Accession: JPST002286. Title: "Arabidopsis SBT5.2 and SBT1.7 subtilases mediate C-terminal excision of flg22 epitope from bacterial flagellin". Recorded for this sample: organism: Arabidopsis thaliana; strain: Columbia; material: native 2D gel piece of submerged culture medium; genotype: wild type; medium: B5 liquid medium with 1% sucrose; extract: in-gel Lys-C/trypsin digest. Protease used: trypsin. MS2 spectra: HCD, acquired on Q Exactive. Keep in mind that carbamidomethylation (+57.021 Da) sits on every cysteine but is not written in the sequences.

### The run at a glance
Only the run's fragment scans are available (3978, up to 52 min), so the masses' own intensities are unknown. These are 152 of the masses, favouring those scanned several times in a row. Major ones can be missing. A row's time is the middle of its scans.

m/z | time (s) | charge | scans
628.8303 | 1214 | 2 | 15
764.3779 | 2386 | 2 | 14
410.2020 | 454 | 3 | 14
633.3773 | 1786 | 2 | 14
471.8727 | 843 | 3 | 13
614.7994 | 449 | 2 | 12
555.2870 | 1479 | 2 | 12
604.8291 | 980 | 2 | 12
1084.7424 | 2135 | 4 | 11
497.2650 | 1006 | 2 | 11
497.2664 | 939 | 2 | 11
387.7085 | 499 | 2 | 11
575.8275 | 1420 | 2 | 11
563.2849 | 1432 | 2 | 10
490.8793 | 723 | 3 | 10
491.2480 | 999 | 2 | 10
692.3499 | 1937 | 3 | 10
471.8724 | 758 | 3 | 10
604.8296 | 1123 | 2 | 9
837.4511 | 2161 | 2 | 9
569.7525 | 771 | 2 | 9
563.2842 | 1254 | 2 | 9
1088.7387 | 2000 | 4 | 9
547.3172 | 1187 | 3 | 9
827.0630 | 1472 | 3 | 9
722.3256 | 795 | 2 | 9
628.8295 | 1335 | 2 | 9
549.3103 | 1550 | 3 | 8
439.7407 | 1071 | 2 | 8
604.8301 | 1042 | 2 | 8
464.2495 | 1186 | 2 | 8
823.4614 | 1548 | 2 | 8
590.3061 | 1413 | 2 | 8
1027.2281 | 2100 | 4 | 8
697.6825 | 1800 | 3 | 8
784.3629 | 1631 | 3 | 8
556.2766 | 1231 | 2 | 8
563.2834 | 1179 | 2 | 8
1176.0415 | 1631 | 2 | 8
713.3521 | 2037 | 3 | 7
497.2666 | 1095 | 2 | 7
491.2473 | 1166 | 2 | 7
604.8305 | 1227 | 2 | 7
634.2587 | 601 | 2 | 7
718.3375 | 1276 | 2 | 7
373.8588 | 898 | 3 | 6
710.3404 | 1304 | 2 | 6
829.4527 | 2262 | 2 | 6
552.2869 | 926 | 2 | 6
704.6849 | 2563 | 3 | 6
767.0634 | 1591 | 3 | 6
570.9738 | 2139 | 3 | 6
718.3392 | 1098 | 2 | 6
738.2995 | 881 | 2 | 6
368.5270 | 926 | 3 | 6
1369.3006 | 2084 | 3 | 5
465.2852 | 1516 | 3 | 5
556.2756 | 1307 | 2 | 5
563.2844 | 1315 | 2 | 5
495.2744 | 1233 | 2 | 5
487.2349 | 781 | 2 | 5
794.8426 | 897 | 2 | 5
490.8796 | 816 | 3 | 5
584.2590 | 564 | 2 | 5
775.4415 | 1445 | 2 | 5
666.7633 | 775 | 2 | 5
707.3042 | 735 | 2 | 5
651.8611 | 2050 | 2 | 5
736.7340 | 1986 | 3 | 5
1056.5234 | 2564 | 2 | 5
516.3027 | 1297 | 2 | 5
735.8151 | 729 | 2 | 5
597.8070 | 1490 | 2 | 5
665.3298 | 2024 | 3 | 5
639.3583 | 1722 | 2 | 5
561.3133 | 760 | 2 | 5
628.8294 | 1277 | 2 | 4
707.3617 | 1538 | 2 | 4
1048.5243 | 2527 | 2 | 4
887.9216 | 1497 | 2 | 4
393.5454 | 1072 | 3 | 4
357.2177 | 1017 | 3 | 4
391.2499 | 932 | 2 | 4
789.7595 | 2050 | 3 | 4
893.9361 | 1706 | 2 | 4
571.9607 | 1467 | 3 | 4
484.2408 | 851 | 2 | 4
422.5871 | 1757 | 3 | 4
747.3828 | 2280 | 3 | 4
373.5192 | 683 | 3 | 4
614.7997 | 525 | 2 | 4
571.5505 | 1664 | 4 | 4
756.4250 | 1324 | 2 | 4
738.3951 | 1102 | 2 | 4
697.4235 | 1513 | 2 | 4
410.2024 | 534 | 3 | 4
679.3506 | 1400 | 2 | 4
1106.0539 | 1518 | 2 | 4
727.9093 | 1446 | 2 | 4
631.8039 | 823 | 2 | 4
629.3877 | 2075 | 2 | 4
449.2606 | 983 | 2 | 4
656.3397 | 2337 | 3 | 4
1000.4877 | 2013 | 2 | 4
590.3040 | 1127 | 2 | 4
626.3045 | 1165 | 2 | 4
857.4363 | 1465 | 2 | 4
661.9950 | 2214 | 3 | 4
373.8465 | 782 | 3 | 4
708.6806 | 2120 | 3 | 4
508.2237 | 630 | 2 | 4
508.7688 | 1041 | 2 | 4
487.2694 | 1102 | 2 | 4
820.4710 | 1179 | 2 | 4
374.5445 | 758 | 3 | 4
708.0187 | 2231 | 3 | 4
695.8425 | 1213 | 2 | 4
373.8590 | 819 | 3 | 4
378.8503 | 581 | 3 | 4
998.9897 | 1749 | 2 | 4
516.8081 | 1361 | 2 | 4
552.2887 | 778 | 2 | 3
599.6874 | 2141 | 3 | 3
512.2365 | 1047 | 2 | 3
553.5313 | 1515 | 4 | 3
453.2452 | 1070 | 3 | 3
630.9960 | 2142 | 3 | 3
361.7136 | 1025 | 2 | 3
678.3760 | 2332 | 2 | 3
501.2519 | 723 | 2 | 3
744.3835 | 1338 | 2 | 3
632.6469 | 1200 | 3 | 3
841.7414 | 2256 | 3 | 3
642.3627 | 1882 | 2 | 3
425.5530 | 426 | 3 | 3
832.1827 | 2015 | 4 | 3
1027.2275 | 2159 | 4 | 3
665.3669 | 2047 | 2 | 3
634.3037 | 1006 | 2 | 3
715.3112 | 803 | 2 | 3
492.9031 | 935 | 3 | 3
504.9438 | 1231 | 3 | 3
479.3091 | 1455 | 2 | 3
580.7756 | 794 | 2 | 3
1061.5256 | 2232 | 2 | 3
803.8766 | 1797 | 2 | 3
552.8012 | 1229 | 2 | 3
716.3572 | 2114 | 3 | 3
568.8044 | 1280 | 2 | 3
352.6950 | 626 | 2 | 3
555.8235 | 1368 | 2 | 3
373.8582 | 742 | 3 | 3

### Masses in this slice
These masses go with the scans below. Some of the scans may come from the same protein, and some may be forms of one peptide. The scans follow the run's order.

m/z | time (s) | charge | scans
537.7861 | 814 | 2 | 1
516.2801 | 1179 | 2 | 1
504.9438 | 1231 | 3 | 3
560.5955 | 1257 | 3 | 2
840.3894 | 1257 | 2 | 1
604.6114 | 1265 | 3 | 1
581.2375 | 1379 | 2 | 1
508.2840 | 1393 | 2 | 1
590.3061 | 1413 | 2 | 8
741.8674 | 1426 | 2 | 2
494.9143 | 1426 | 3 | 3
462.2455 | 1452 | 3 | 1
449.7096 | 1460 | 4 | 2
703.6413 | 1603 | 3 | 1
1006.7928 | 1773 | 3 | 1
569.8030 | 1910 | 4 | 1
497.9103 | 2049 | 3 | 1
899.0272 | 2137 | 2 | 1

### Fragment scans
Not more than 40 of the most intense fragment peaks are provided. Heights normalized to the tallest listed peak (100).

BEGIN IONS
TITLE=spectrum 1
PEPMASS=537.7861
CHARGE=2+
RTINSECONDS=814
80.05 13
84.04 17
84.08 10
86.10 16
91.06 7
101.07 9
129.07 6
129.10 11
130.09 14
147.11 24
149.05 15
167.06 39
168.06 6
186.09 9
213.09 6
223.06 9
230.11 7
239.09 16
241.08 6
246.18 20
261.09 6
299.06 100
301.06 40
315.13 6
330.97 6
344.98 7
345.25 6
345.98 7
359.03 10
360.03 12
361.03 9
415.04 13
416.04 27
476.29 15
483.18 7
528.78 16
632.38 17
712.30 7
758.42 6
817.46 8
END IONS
Peak labels: 84.04 [immonium E-H2O], 84.08 [immonium K-NH3], 101.07 [a1], 129.10 [y1-H2O], 130.09 [y1-NH3], 147.11 [y1], 230.11 [a2], 241.08 [b2-NH3], 246.18 [y2], 315.13 [b3], 345.25 [y3], 476.29 [y4], 483.18 [b5-NH3], 528.78 [precursor-H2O++], 632.38 [y6], 712.30 [b7-H2O], 817.46 [y8]
Assignment: QEGQGVMVVK
Probability: 99%
Source protein: hypothetical protein (AT9943_LOCUS11069, A0A7G2EQ97, Arabidopsis thaliana)

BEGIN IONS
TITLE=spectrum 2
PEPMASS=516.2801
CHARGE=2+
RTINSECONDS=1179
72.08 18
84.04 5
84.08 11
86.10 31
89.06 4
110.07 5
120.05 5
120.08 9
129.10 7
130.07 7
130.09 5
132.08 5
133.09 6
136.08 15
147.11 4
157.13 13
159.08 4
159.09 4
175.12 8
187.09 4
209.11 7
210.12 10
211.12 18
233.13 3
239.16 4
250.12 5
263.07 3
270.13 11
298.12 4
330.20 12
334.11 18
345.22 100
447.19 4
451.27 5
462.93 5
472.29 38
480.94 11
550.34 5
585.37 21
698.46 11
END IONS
Peak labels: 86.10 [immonium L/I], 159.08 [a2], 175.12 [y1], 334.11 [b3], 447.19 [b4], 472.29 [y4], 585.37 [y5], 698.46 [y6]
Assignment: ADM[+15.9949]ILPISR
Probability: 98%
Source protein: hypothetical protein (AT9943_LOCUS11069, A0A7G2EQ97, Arabidopsis thaliana)

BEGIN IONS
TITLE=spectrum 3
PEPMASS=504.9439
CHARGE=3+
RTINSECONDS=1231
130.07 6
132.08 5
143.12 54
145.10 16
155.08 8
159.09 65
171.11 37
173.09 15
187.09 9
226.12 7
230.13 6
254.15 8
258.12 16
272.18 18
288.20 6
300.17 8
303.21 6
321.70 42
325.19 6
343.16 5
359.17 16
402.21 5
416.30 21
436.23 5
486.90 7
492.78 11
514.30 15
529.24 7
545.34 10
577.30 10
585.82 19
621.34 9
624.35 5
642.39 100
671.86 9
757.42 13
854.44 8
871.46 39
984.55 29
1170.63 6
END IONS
Peak labels: 143.12 [a2], 145.10 [internal AT-CO], 155.08 [internal AT-H2O], 159.09 [immonium W], 171.11 [b2], 173.09 [internal AT], 230.13 [internal AW-CO], 254.15 [b3-H2O], 258.12 [internal AW], 300.17 [internal WL], 303.21 [y2], 321.70 [y5++], 325.19 [b4-H2O], 343.16 [internal LND], 359.17 [internal TAW], 416.30 [y3], 436.23 [y7++], 492.78 [y8++], 529.24 [internal WLND], 545.34 [y4], 577.30 [y9-NH3++], 585.82 [y9++], 621.34 [y10++], 624.35 [b6-H2O], 642.39 [y5], 671.86 [y11++], 757.42 [y6], 854.44 [y7-NH3], 871.46 [y7], 984.55 [y8], 1170.63 [y9]
Assignment: VATAWLNDPEIRK
Probability: 99%
Source protein: Serine carboxypeptidase-like 20 (SCPL20, Q8L7B2, Arabidopsis thaliana)

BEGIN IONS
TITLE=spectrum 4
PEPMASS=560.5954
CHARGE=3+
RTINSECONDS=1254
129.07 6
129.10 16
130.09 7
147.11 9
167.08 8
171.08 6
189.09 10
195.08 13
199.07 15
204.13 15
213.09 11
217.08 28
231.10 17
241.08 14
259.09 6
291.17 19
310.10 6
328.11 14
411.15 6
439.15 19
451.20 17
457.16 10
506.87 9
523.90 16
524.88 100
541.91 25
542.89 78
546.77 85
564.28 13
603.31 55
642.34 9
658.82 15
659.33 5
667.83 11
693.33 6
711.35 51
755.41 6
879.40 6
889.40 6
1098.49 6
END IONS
Peak labels: 129.10 [y1-H2O], 130.09 [y1-NH3], 147.11 [y1], 189.09 [internal ES-CO], 199.07 [internal ES-H2O], 204.13 [y2], 217.08 [internal ES], 231.10 [a2], 241.08 [b2-H2O], 259.09 [b2], 291.17 [y3], 328.11 [b3-H2O], 451.20 [y4], 457.16 [b4-H2O], 546.77 [y9++], 564.28 [y5], 603.31 [y10++], 658.82 [y11-H2O++], 667.83 [y11++], 693.33 [y6], 711.35 [y12++], 879.40 [y7], 1098.49 [b9-H2O]
Assignment: EESEIGRWELCSGK
Probability: 99%
Source protein: Serine carboxypeptidase-like 20 (SCPL20, Q8L7B2, Arabidopsis thaliana)

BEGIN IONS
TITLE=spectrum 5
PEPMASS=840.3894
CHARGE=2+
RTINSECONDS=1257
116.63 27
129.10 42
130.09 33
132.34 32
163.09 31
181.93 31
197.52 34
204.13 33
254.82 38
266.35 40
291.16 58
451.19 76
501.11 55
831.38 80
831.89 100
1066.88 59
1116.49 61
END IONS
The same neutral mass as scan 4, at another charge and at about the same time. The peaks in common include scan 4's y2, y3 and y4.
Peak labels: 129.10 [y1-H2O], 130.09 [y1-NH3], 204.13 [y2], 291.16 [y3], 451.19 [y4], 831.38 [precursor-H2O++], 831.89 [precursor-NH3++], 1116.49 [b9]
Assignment: EESEIGRWELCSGK
Probability: 90%
Source protein: Serine carboxypeptidase-like 20 (SCPL20, Q8L7B2, Arabidopsis thaliana)

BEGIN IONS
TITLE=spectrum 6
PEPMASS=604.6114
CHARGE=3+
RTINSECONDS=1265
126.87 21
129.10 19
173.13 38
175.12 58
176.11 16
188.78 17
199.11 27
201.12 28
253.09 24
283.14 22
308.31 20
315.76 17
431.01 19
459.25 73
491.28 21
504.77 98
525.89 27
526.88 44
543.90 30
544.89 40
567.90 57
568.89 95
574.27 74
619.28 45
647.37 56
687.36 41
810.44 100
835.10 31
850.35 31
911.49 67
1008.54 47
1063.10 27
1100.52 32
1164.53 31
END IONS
Peak labels: 173.13 [a2], 175.12 [y1], 201.12 [b2], 459.25 [y3], 574.27 [y4], 687.36 [y5], 1100.52 [y10-CH4SO]
Assignment: LSFYHDAGSM[+15.9949]IDFHR
Probability: 90%
Source protein: Serine carboxypeptidase-like 20 (SCPL20, Q8L7B2, Arabidopsis thaliana)

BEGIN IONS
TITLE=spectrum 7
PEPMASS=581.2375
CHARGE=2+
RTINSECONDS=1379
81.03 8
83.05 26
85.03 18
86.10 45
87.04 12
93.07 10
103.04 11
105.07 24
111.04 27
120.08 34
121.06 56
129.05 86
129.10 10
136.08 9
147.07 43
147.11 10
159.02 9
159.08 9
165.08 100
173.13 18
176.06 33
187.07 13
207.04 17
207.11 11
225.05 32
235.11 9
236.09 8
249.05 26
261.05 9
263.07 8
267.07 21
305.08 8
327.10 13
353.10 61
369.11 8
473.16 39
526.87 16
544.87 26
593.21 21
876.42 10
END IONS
Peak labels: no ion series assigned
Assignment: unidentified

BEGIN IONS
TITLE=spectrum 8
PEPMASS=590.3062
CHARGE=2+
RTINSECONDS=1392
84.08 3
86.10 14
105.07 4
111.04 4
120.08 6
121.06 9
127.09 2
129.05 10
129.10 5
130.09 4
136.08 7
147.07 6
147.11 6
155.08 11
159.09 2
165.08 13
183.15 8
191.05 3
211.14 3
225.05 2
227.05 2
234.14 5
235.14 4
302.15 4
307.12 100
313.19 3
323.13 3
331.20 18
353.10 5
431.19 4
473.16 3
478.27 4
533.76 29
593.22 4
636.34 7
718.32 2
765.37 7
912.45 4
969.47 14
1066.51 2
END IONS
Peak labels: 84.08 [immonium K-NH3], 86.10 [immonium L/I], 120.08 [immonium F], 129.10 [y1-H2O], 130.09 [y1-NH3], 147.11 [y1], 183.15 [a2], 211.14 [b2], 234.14 [y2], 302.15 [internal PGF], 313.19 [y3-H2O], 331.20 [y3], 431.19 [internal PGFE], 478.27 [y4], 533.76 [y10++], 636.34 [y6], 765.37 [y7], 912.45 [y8], 969.47 [y9], 1066.51 [y10]
Assignment: LPGFEGTFPSK
Probability: 99%
Source protein: Serine carboxypeptidase-like 20 (SCPL20, Q8L7B2, Arabidopsis thaliana)

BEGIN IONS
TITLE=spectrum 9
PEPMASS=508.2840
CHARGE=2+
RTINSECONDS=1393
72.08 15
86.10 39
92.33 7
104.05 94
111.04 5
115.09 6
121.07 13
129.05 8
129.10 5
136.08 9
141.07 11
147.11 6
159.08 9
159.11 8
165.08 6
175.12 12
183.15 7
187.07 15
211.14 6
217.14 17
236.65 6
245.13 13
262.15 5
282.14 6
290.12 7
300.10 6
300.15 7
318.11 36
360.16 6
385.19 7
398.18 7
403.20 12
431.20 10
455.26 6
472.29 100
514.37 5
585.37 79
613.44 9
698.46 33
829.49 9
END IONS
Against scan 2, this peptide measures about 15.99 Da lighter. Shared peaks include that scan's y1, y4, y5 and y6. Moved by the same mass: that scan's b3 to 318.11, b4 to 431.20.
Peak labels: 86.10 [immonium L/I], 104.05 [immonium M], 159.08 [a2], 175.12 [y1], 183.15 [internal LP-CO], 187.07 [b2], 211.14 [internal LP], 217.14 [internal MI-CO], 236.65 [y4++], 245.13 [internal MI], 262.15 [y2], 290.12 [a3], 300.10 [b3-H2O], 318.11 [b3], 360.16 [internal DMI], 403.20 [a4], 431.20 [b4], 455.26 [y4-NH3], 472.29 [y4], 585.37 [y5], 698.46 [y6], 829.49 [y7]
Assignment: ADMILPISR
Probability: 99%
Source protein: hypothetical protein (AT9943_LOCUS11069, A0A7G2EQ97, Arabidopsis thaliana)

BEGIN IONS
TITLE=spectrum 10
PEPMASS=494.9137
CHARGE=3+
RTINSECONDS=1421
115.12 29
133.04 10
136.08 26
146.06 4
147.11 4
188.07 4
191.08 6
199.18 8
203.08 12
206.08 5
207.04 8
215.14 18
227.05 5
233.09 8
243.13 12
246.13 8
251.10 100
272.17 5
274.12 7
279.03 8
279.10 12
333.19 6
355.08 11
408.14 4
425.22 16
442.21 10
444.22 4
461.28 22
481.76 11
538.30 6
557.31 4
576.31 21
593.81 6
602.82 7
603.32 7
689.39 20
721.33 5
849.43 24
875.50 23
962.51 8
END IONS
Peak labels: 136.08 [immonium Y], 147.11 [y1], 251.10 [a2], 279.10 [b2], 408.14 [b3], 481.76 [y9++], 538.30 [y10++], 593.81 [y11-H2O++], 602.82 [y11++], 962.51 [y9]
Assignment: YDELAGRALSEMK
Probability: 90%
Source protein: RNA-binding reverse transcriptase, putative (DUF1204) (At4g20700, Q9SVH7, Arabidopsis thaliana)

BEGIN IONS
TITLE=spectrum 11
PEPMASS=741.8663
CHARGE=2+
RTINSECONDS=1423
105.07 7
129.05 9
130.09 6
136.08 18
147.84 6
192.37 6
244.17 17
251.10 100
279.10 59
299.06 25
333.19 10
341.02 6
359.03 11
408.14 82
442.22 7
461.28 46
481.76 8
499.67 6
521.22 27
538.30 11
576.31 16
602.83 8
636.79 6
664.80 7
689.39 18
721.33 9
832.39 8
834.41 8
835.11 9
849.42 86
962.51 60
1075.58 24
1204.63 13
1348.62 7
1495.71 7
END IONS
Same neutral mass as scan 10, in a different charge state and at about the same time. Recurring here: scan 10's b2, b3, y9, y9++, y10++ and y11++.
Peak labels: 130.09 [y1-NH3], 136.08 [immonium Y], 251.10 [a2], 279.10 [b2], 408.14 [b3], 481.76 [y9++], 521.22 [b4], 538.30 [y10++], 602.83 [y11++], 962.51 [y9], 1075.58 [y10], 1204.63 [y11]
Assignment: YDELAGRALSEMK
Probability: 90%
Source protein: RNA-binding reverse transcriptase, putative (DUF1204) (At4g20700, Q9SVH7, Arabidopsis thaliana)

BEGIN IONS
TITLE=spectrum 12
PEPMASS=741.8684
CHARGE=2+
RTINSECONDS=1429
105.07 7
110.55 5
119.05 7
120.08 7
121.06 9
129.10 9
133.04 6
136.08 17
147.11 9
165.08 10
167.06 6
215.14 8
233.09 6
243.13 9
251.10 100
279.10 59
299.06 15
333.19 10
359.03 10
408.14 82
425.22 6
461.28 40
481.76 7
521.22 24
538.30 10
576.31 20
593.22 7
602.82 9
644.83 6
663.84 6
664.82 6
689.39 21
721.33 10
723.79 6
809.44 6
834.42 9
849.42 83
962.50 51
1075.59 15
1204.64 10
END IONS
Same neutral mass as scan 10, in a different charge state and at about the same time. Recurring here: that scan's b2, b3, y1, y9, y9++, y10++ and y11++.
Peak labels: 129.10 [y1-H2O], 136.08 [immonium Y], 147.11 [y1], 215.14 [internal EL-CO], 243.13 [internal EL], 251.10 [a2], 279.10 [b2], 408.14 [b3], 481.76 [y9++], 521.22 [b4], 538.30 [y10++], 602.82 [y11++], 962.50 [y9], 1075.59 [y10], 1204.64 [y11]
Assignment: YDELAGRALSEMK
Probability: 90%
Source protein: RNA-binding reverse transcriptase, putative (DUF1204) (At4g20700, Q9SVH7, Arabidopsis thaliana)

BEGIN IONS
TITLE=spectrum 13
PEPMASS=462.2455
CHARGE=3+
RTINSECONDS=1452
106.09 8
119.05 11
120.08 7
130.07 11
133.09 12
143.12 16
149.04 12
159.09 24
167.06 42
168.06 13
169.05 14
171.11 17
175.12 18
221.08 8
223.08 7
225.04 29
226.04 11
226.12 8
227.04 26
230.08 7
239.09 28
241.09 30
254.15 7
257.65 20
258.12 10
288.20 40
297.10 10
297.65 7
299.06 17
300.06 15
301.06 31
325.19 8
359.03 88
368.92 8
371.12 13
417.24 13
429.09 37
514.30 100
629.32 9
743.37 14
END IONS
Against scan 3, the neutral mass is about 128.10 Da lighter. The peaks in common include scan 3's b2. Moved by the same mass, divided by the ion's charge: scan 3's y2 to 175.12 (y1 here), y3 to 288.20 (y2 here), y4 to 417.24 (y3 here), y5 to 514.30 (y4 here), y5++ to 257.65 (y4++ here).
Peak labels: 143.12 [a2], 159.09 [immonium W], 171.11 [b2], 175.12 [y1], 254.15 [b3-H2O], 257.65 [y4++], 288.20 [y2], 325.19 [b4-H2O], 417.24 [y3], 514.30 [y4], 629.32 [y5], 743.37 [y6]
Assignment: VATAWLNDPEIR
Probability: 99%
Source protein: Serine carboxypeptidase-like 20 (SCPL20, Q8L7B2, Arabidopsis thaliana)

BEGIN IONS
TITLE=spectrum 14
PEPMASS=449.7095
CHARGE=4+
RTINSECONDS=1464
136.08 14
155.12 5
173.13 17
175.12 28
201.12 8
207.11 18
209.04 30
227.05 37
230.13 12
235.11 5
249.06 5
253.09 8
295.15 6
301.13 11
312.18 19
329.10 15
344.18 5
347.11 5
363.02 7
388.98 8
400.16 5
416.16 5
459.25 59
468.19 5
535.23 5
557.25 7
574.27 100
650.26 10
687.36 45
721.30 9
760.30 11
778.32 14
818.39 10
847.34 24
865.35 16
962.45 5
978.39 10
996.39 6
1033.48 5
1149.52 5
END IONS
Compared with scan 6, this peptide measures about 16.00 Da lighter. The peaks in common include that scan's b2, y1, y3, y4 and y5.
Peak labels: 136.08 [immonium Y], 173.13 [a2], 175.12 [y1], 201.12 [b2], 207.11 [internal SF-CO], 230.13 [y3++], 235.11 [internal SF], 253.09 [internal HD], 295.15 [y2-NH3], 301.13 [internal YH], 312.18 [y2], 344.18 [y5++], 400.16 [internal DFH], 416.16 [internal YHD], 459.25 [y3], 557.25 [y4-NH3], 574.27 [y4], 687.36 [y5], 818.39 [y6], 962.45 [y8], 1033.48 [y9]
Assignment: LSFYHDAGSMIDFHR
Probability: 99%
Source protein: Serine carboxypeptidase-like 20 (SCPL20, Q8L7B2, Arabidopsis thaliana)

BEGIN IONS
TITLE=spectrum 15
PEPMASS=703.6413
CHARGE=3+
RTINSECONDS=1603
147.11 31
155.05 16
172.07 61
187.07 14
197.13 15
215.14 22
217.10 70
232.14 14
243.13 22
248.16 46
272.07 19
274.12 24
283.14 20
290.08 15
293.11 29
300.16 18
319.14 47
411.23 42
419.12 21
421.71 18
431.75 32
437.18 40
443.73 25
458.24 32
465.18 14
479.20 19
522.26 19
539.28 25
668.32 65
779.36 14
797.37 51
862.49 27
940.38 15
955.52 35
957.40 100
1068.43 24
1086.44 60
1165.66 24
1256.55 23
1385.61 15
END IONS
Peak labels: 147.11 [y1], 155.05 [b2-NH3], 172.07 [b2], 187.07 [internal EG], 215.14 [internal EI-CO], 243.13 [internal EI], 248.16 [y2], 272.07 [internal EC-H2O], 290.08 [internal EC], 293.11 [internal YE], 300.16 [internal IEG], 319.14 [b3], 419.12 [internal ECE], 465.18 [b4-NH3], 479.20 [y7++], 522.26 [y4-NH3], 539.28 [y4], 668.32 [y5], 779.36 [y6-H2O], 797.37 [y6], 940.38 [y7-NH3], 957.40 [y7], 1068.43 [y8-H2O], 1086.44 [y8], 1256.55 [y10]
Assignment: GNFYEIEGLECEEQYTK
Probability: 99%
Source protein: Serine carboxypeptidase-like 20 (SCPL20, Q8L7B2, Arabidopsis thaliana)

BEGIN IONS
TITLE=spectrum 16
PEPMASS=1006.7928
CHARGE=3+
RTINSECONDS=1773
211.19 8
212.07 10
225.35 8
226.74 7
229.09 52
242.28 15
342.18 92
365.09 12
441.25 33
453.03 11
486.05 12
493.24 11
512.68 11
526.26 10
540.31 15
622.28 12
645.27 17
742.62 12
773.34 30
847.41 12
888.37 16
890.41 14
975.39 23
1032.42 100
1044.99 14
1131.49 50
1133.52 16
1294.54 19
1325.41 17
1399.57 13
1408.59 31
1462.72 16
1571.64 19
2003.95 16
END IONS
Peak labels: 212.07 [b2-NH3], 229.09 [b2], 342.18 [b3], 441.25 [b4], 540.31 [b5], 645.27 [y4], 773.34 [y5], 888.37 [y6], 975.39 [y7], 1032.42 [y8], 1131.49 [y9], 1294.54 [y10], 1408.59 [y11], 1571.64 [y12]
Assignment: NNLVVSGYGSTQQVYNYVGSDQCYFR
Probability: 99%
Source protein: hypothetical protein (AT9943_LOCUS11069, A0A7G2EQ97, Arabidopsis thaliana)

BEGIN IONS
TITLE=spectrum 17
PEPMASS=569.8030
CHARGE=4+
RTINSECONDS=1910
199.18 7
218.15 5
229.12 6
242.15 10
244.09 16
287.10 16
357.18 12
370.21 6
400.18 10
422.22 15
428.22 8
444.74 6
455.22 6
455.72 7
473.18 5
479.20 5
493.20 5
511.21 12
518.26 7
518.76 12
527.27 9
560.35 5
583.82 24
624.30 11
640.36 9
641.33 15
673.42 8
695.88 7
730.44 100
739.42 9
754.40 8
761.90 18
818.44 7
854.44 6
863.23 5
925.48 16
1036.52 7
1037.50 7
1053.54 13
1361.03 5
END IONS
Peak labels: 218.15 [y2], 229.12 [internal ID], 242.15 [internal LQ], 244.09 [internal DQ], 287.10 [b3], 357.18 [internal IDQ], 370.21 [y6++], 400.18 [b4], 511.21 [b5-NH3], 518.26 [y9-H2O++], 518.76 [y9-NH3++], 527.27 [y9++], 583.82 [y10++], 624.30 [b6-NH3], 640.36 [y11++], 641.33 [b6], 695.88 [y12-NH3++], 739.42 [y6], 754.40 [b7], 761.90 [y13++], 818.44 [y14++], 854.44 [y7], 925.48 [y8], 1036.52 [y9-NH3], 1053.54 [y9]
Assignment: DGNLQIIDQLIQADDRIHAK
Probability: 99%
Source protein: hypothetical protein (AT9943_LOCUS11069, A0A7G2EQ97, Arabidopsis thaliana)

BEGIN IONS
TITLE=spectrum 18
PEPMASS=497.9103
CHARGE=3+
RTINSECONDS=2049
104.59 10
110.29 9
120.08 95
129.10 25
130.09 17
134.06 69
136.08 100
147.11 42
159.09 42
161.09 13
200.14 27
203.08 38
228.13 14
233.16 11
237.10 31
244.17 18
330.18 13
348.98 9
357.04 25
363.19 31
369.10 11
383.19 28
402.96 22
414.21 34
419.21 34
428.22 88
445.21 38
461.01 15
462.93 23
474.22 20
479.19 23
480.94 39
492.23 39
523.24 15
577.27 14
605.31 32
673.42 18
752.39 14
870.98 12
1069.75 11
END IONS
Peak labels: 120.08 [immonium F], 129.10 [y1-H2O], 130.09 [y1-NH3], 136.08 [immonium Y], 147.11 [y1], 159.09 [immonium W], 200.14 [a2], 228.13 [b2], 363.19 [y3], 414.21 [b3], 474.22 [y4-H2O], 492.23 [y4], 577.27 [b4], 605.31 [y5], 752.39 [y6]
Assignment: NLWYYFIESEK
Probability: 99%
Source protein: Serine carboxypeptidase-like 20 (SCPL20, Q8L7B2, Arabidopsis thaliana)

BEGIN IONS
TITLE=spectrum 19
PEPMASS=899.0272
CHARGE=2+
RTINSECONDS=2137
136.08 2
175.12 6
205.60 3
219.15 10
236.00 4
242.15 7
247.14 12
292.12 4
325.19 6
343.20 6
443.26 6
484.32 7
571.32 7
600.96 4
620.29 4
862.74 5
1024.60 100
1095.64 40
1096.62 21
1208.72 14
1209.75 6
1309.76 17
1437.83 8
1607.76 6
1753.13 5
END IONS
Peak labels: 175.12 [y1], 219.15 [a2], 242.15 [internal IQ], 247.14 [b2], 325.19 [internal IQT-H2O], 343.20 [internal IQT], 484.32 [y4], 571.32 [b5-H2O], 1024.60 [y9], 1095.64 [y10], 1208.72 [y11], 1309.76 [y12], 1437.83 [y13]
Assignment: FVIQTLAPLGCLPIVR
Probability: 99%
Source protein: Inactive GDSL esterase/lipase-like protein 23 (GLL23, Q8W4H8, Arabidopsis thaliana) (or a close relative)

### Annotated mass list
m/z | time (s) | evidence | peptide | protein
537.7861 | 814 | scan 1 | QEGQGVMVVK | hypothetical protein (A0A7G2EQ97)
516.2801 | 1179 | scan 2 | ADM[+15.9949]ILPISR | hypothetical protein (A0A7G2EQ97)
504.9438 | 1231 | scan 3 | VATAWLNDPEIRK | SCPL20
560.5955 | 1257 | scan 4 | EESEIGRWELCSGK | SCPL20
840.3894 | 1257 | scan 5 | EESEIGRWELCSGK | SCPL20
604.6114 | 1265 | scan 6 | LSFYHDAGSM[+15.9949]IDFHR | SCPL20
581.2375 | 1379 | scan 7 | unlabelled | -
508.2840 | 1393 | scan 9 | ADMILPISR | hypothetical protein (A0A7G2EQ97)
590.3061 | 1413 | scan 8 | LPGFEGTFPSK | SCPL20
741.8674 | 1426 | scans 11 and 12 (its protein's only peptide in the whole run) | YDELAGRALSEMK | RNA-binding reverse transcriptase, putative (DUF1204) (Q9SVH7) (rests on one peptide)
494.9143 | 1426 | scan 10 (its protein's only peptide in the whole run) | YDELAGRALSEMK | RNA-binding reverse transcriptase, putative (DUF1204) (Q9SVH7) (rests on one peptide)
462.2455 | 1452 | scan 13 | VATAWLNDPEIR | SCPL20
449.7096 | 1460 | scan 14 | LSFYHDAGSMIDFHR | SCPL20
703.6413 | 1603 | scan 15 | GNFYEIEGLECEEQYTK | SCPL20
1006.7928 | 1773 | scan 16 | NNLVVSGYGSTQQVYNYVGSDQCYFR | hypothetical protein (A0A7G2EQ97)
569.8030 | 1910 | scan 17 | DGNLQIIDQLIQADDRIHAK | hypothetical protein (A0A7G2EQ97)
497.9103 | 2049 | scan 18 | NLWYYFIESEK | SCPL20
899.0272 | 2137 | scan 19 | FVIQTLAPLGCLPIVR | GLL23 (or a close relative)

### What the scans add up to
- Scans 1, 2, 9, 16 and 17: 4 peptides of hypothetical protein (AT9943_LOCUS11069, A0A7G2EQ97, Arabidopsis thaliana). These scans cover residues 673-681, 909-928 and 992-1027 of its 1067 residues.
- Scans 3, 4, 5, 6, 8, 13, 14, 15 and 18: 7 peptides of Serine carboxypeptidase-like 20 (SCPL20, Q8L7B2, Arabidopsis thaliana). These scans cover residues 38-48, 63-73, 256-272, 358-370 and 376-404 of its 497 residues.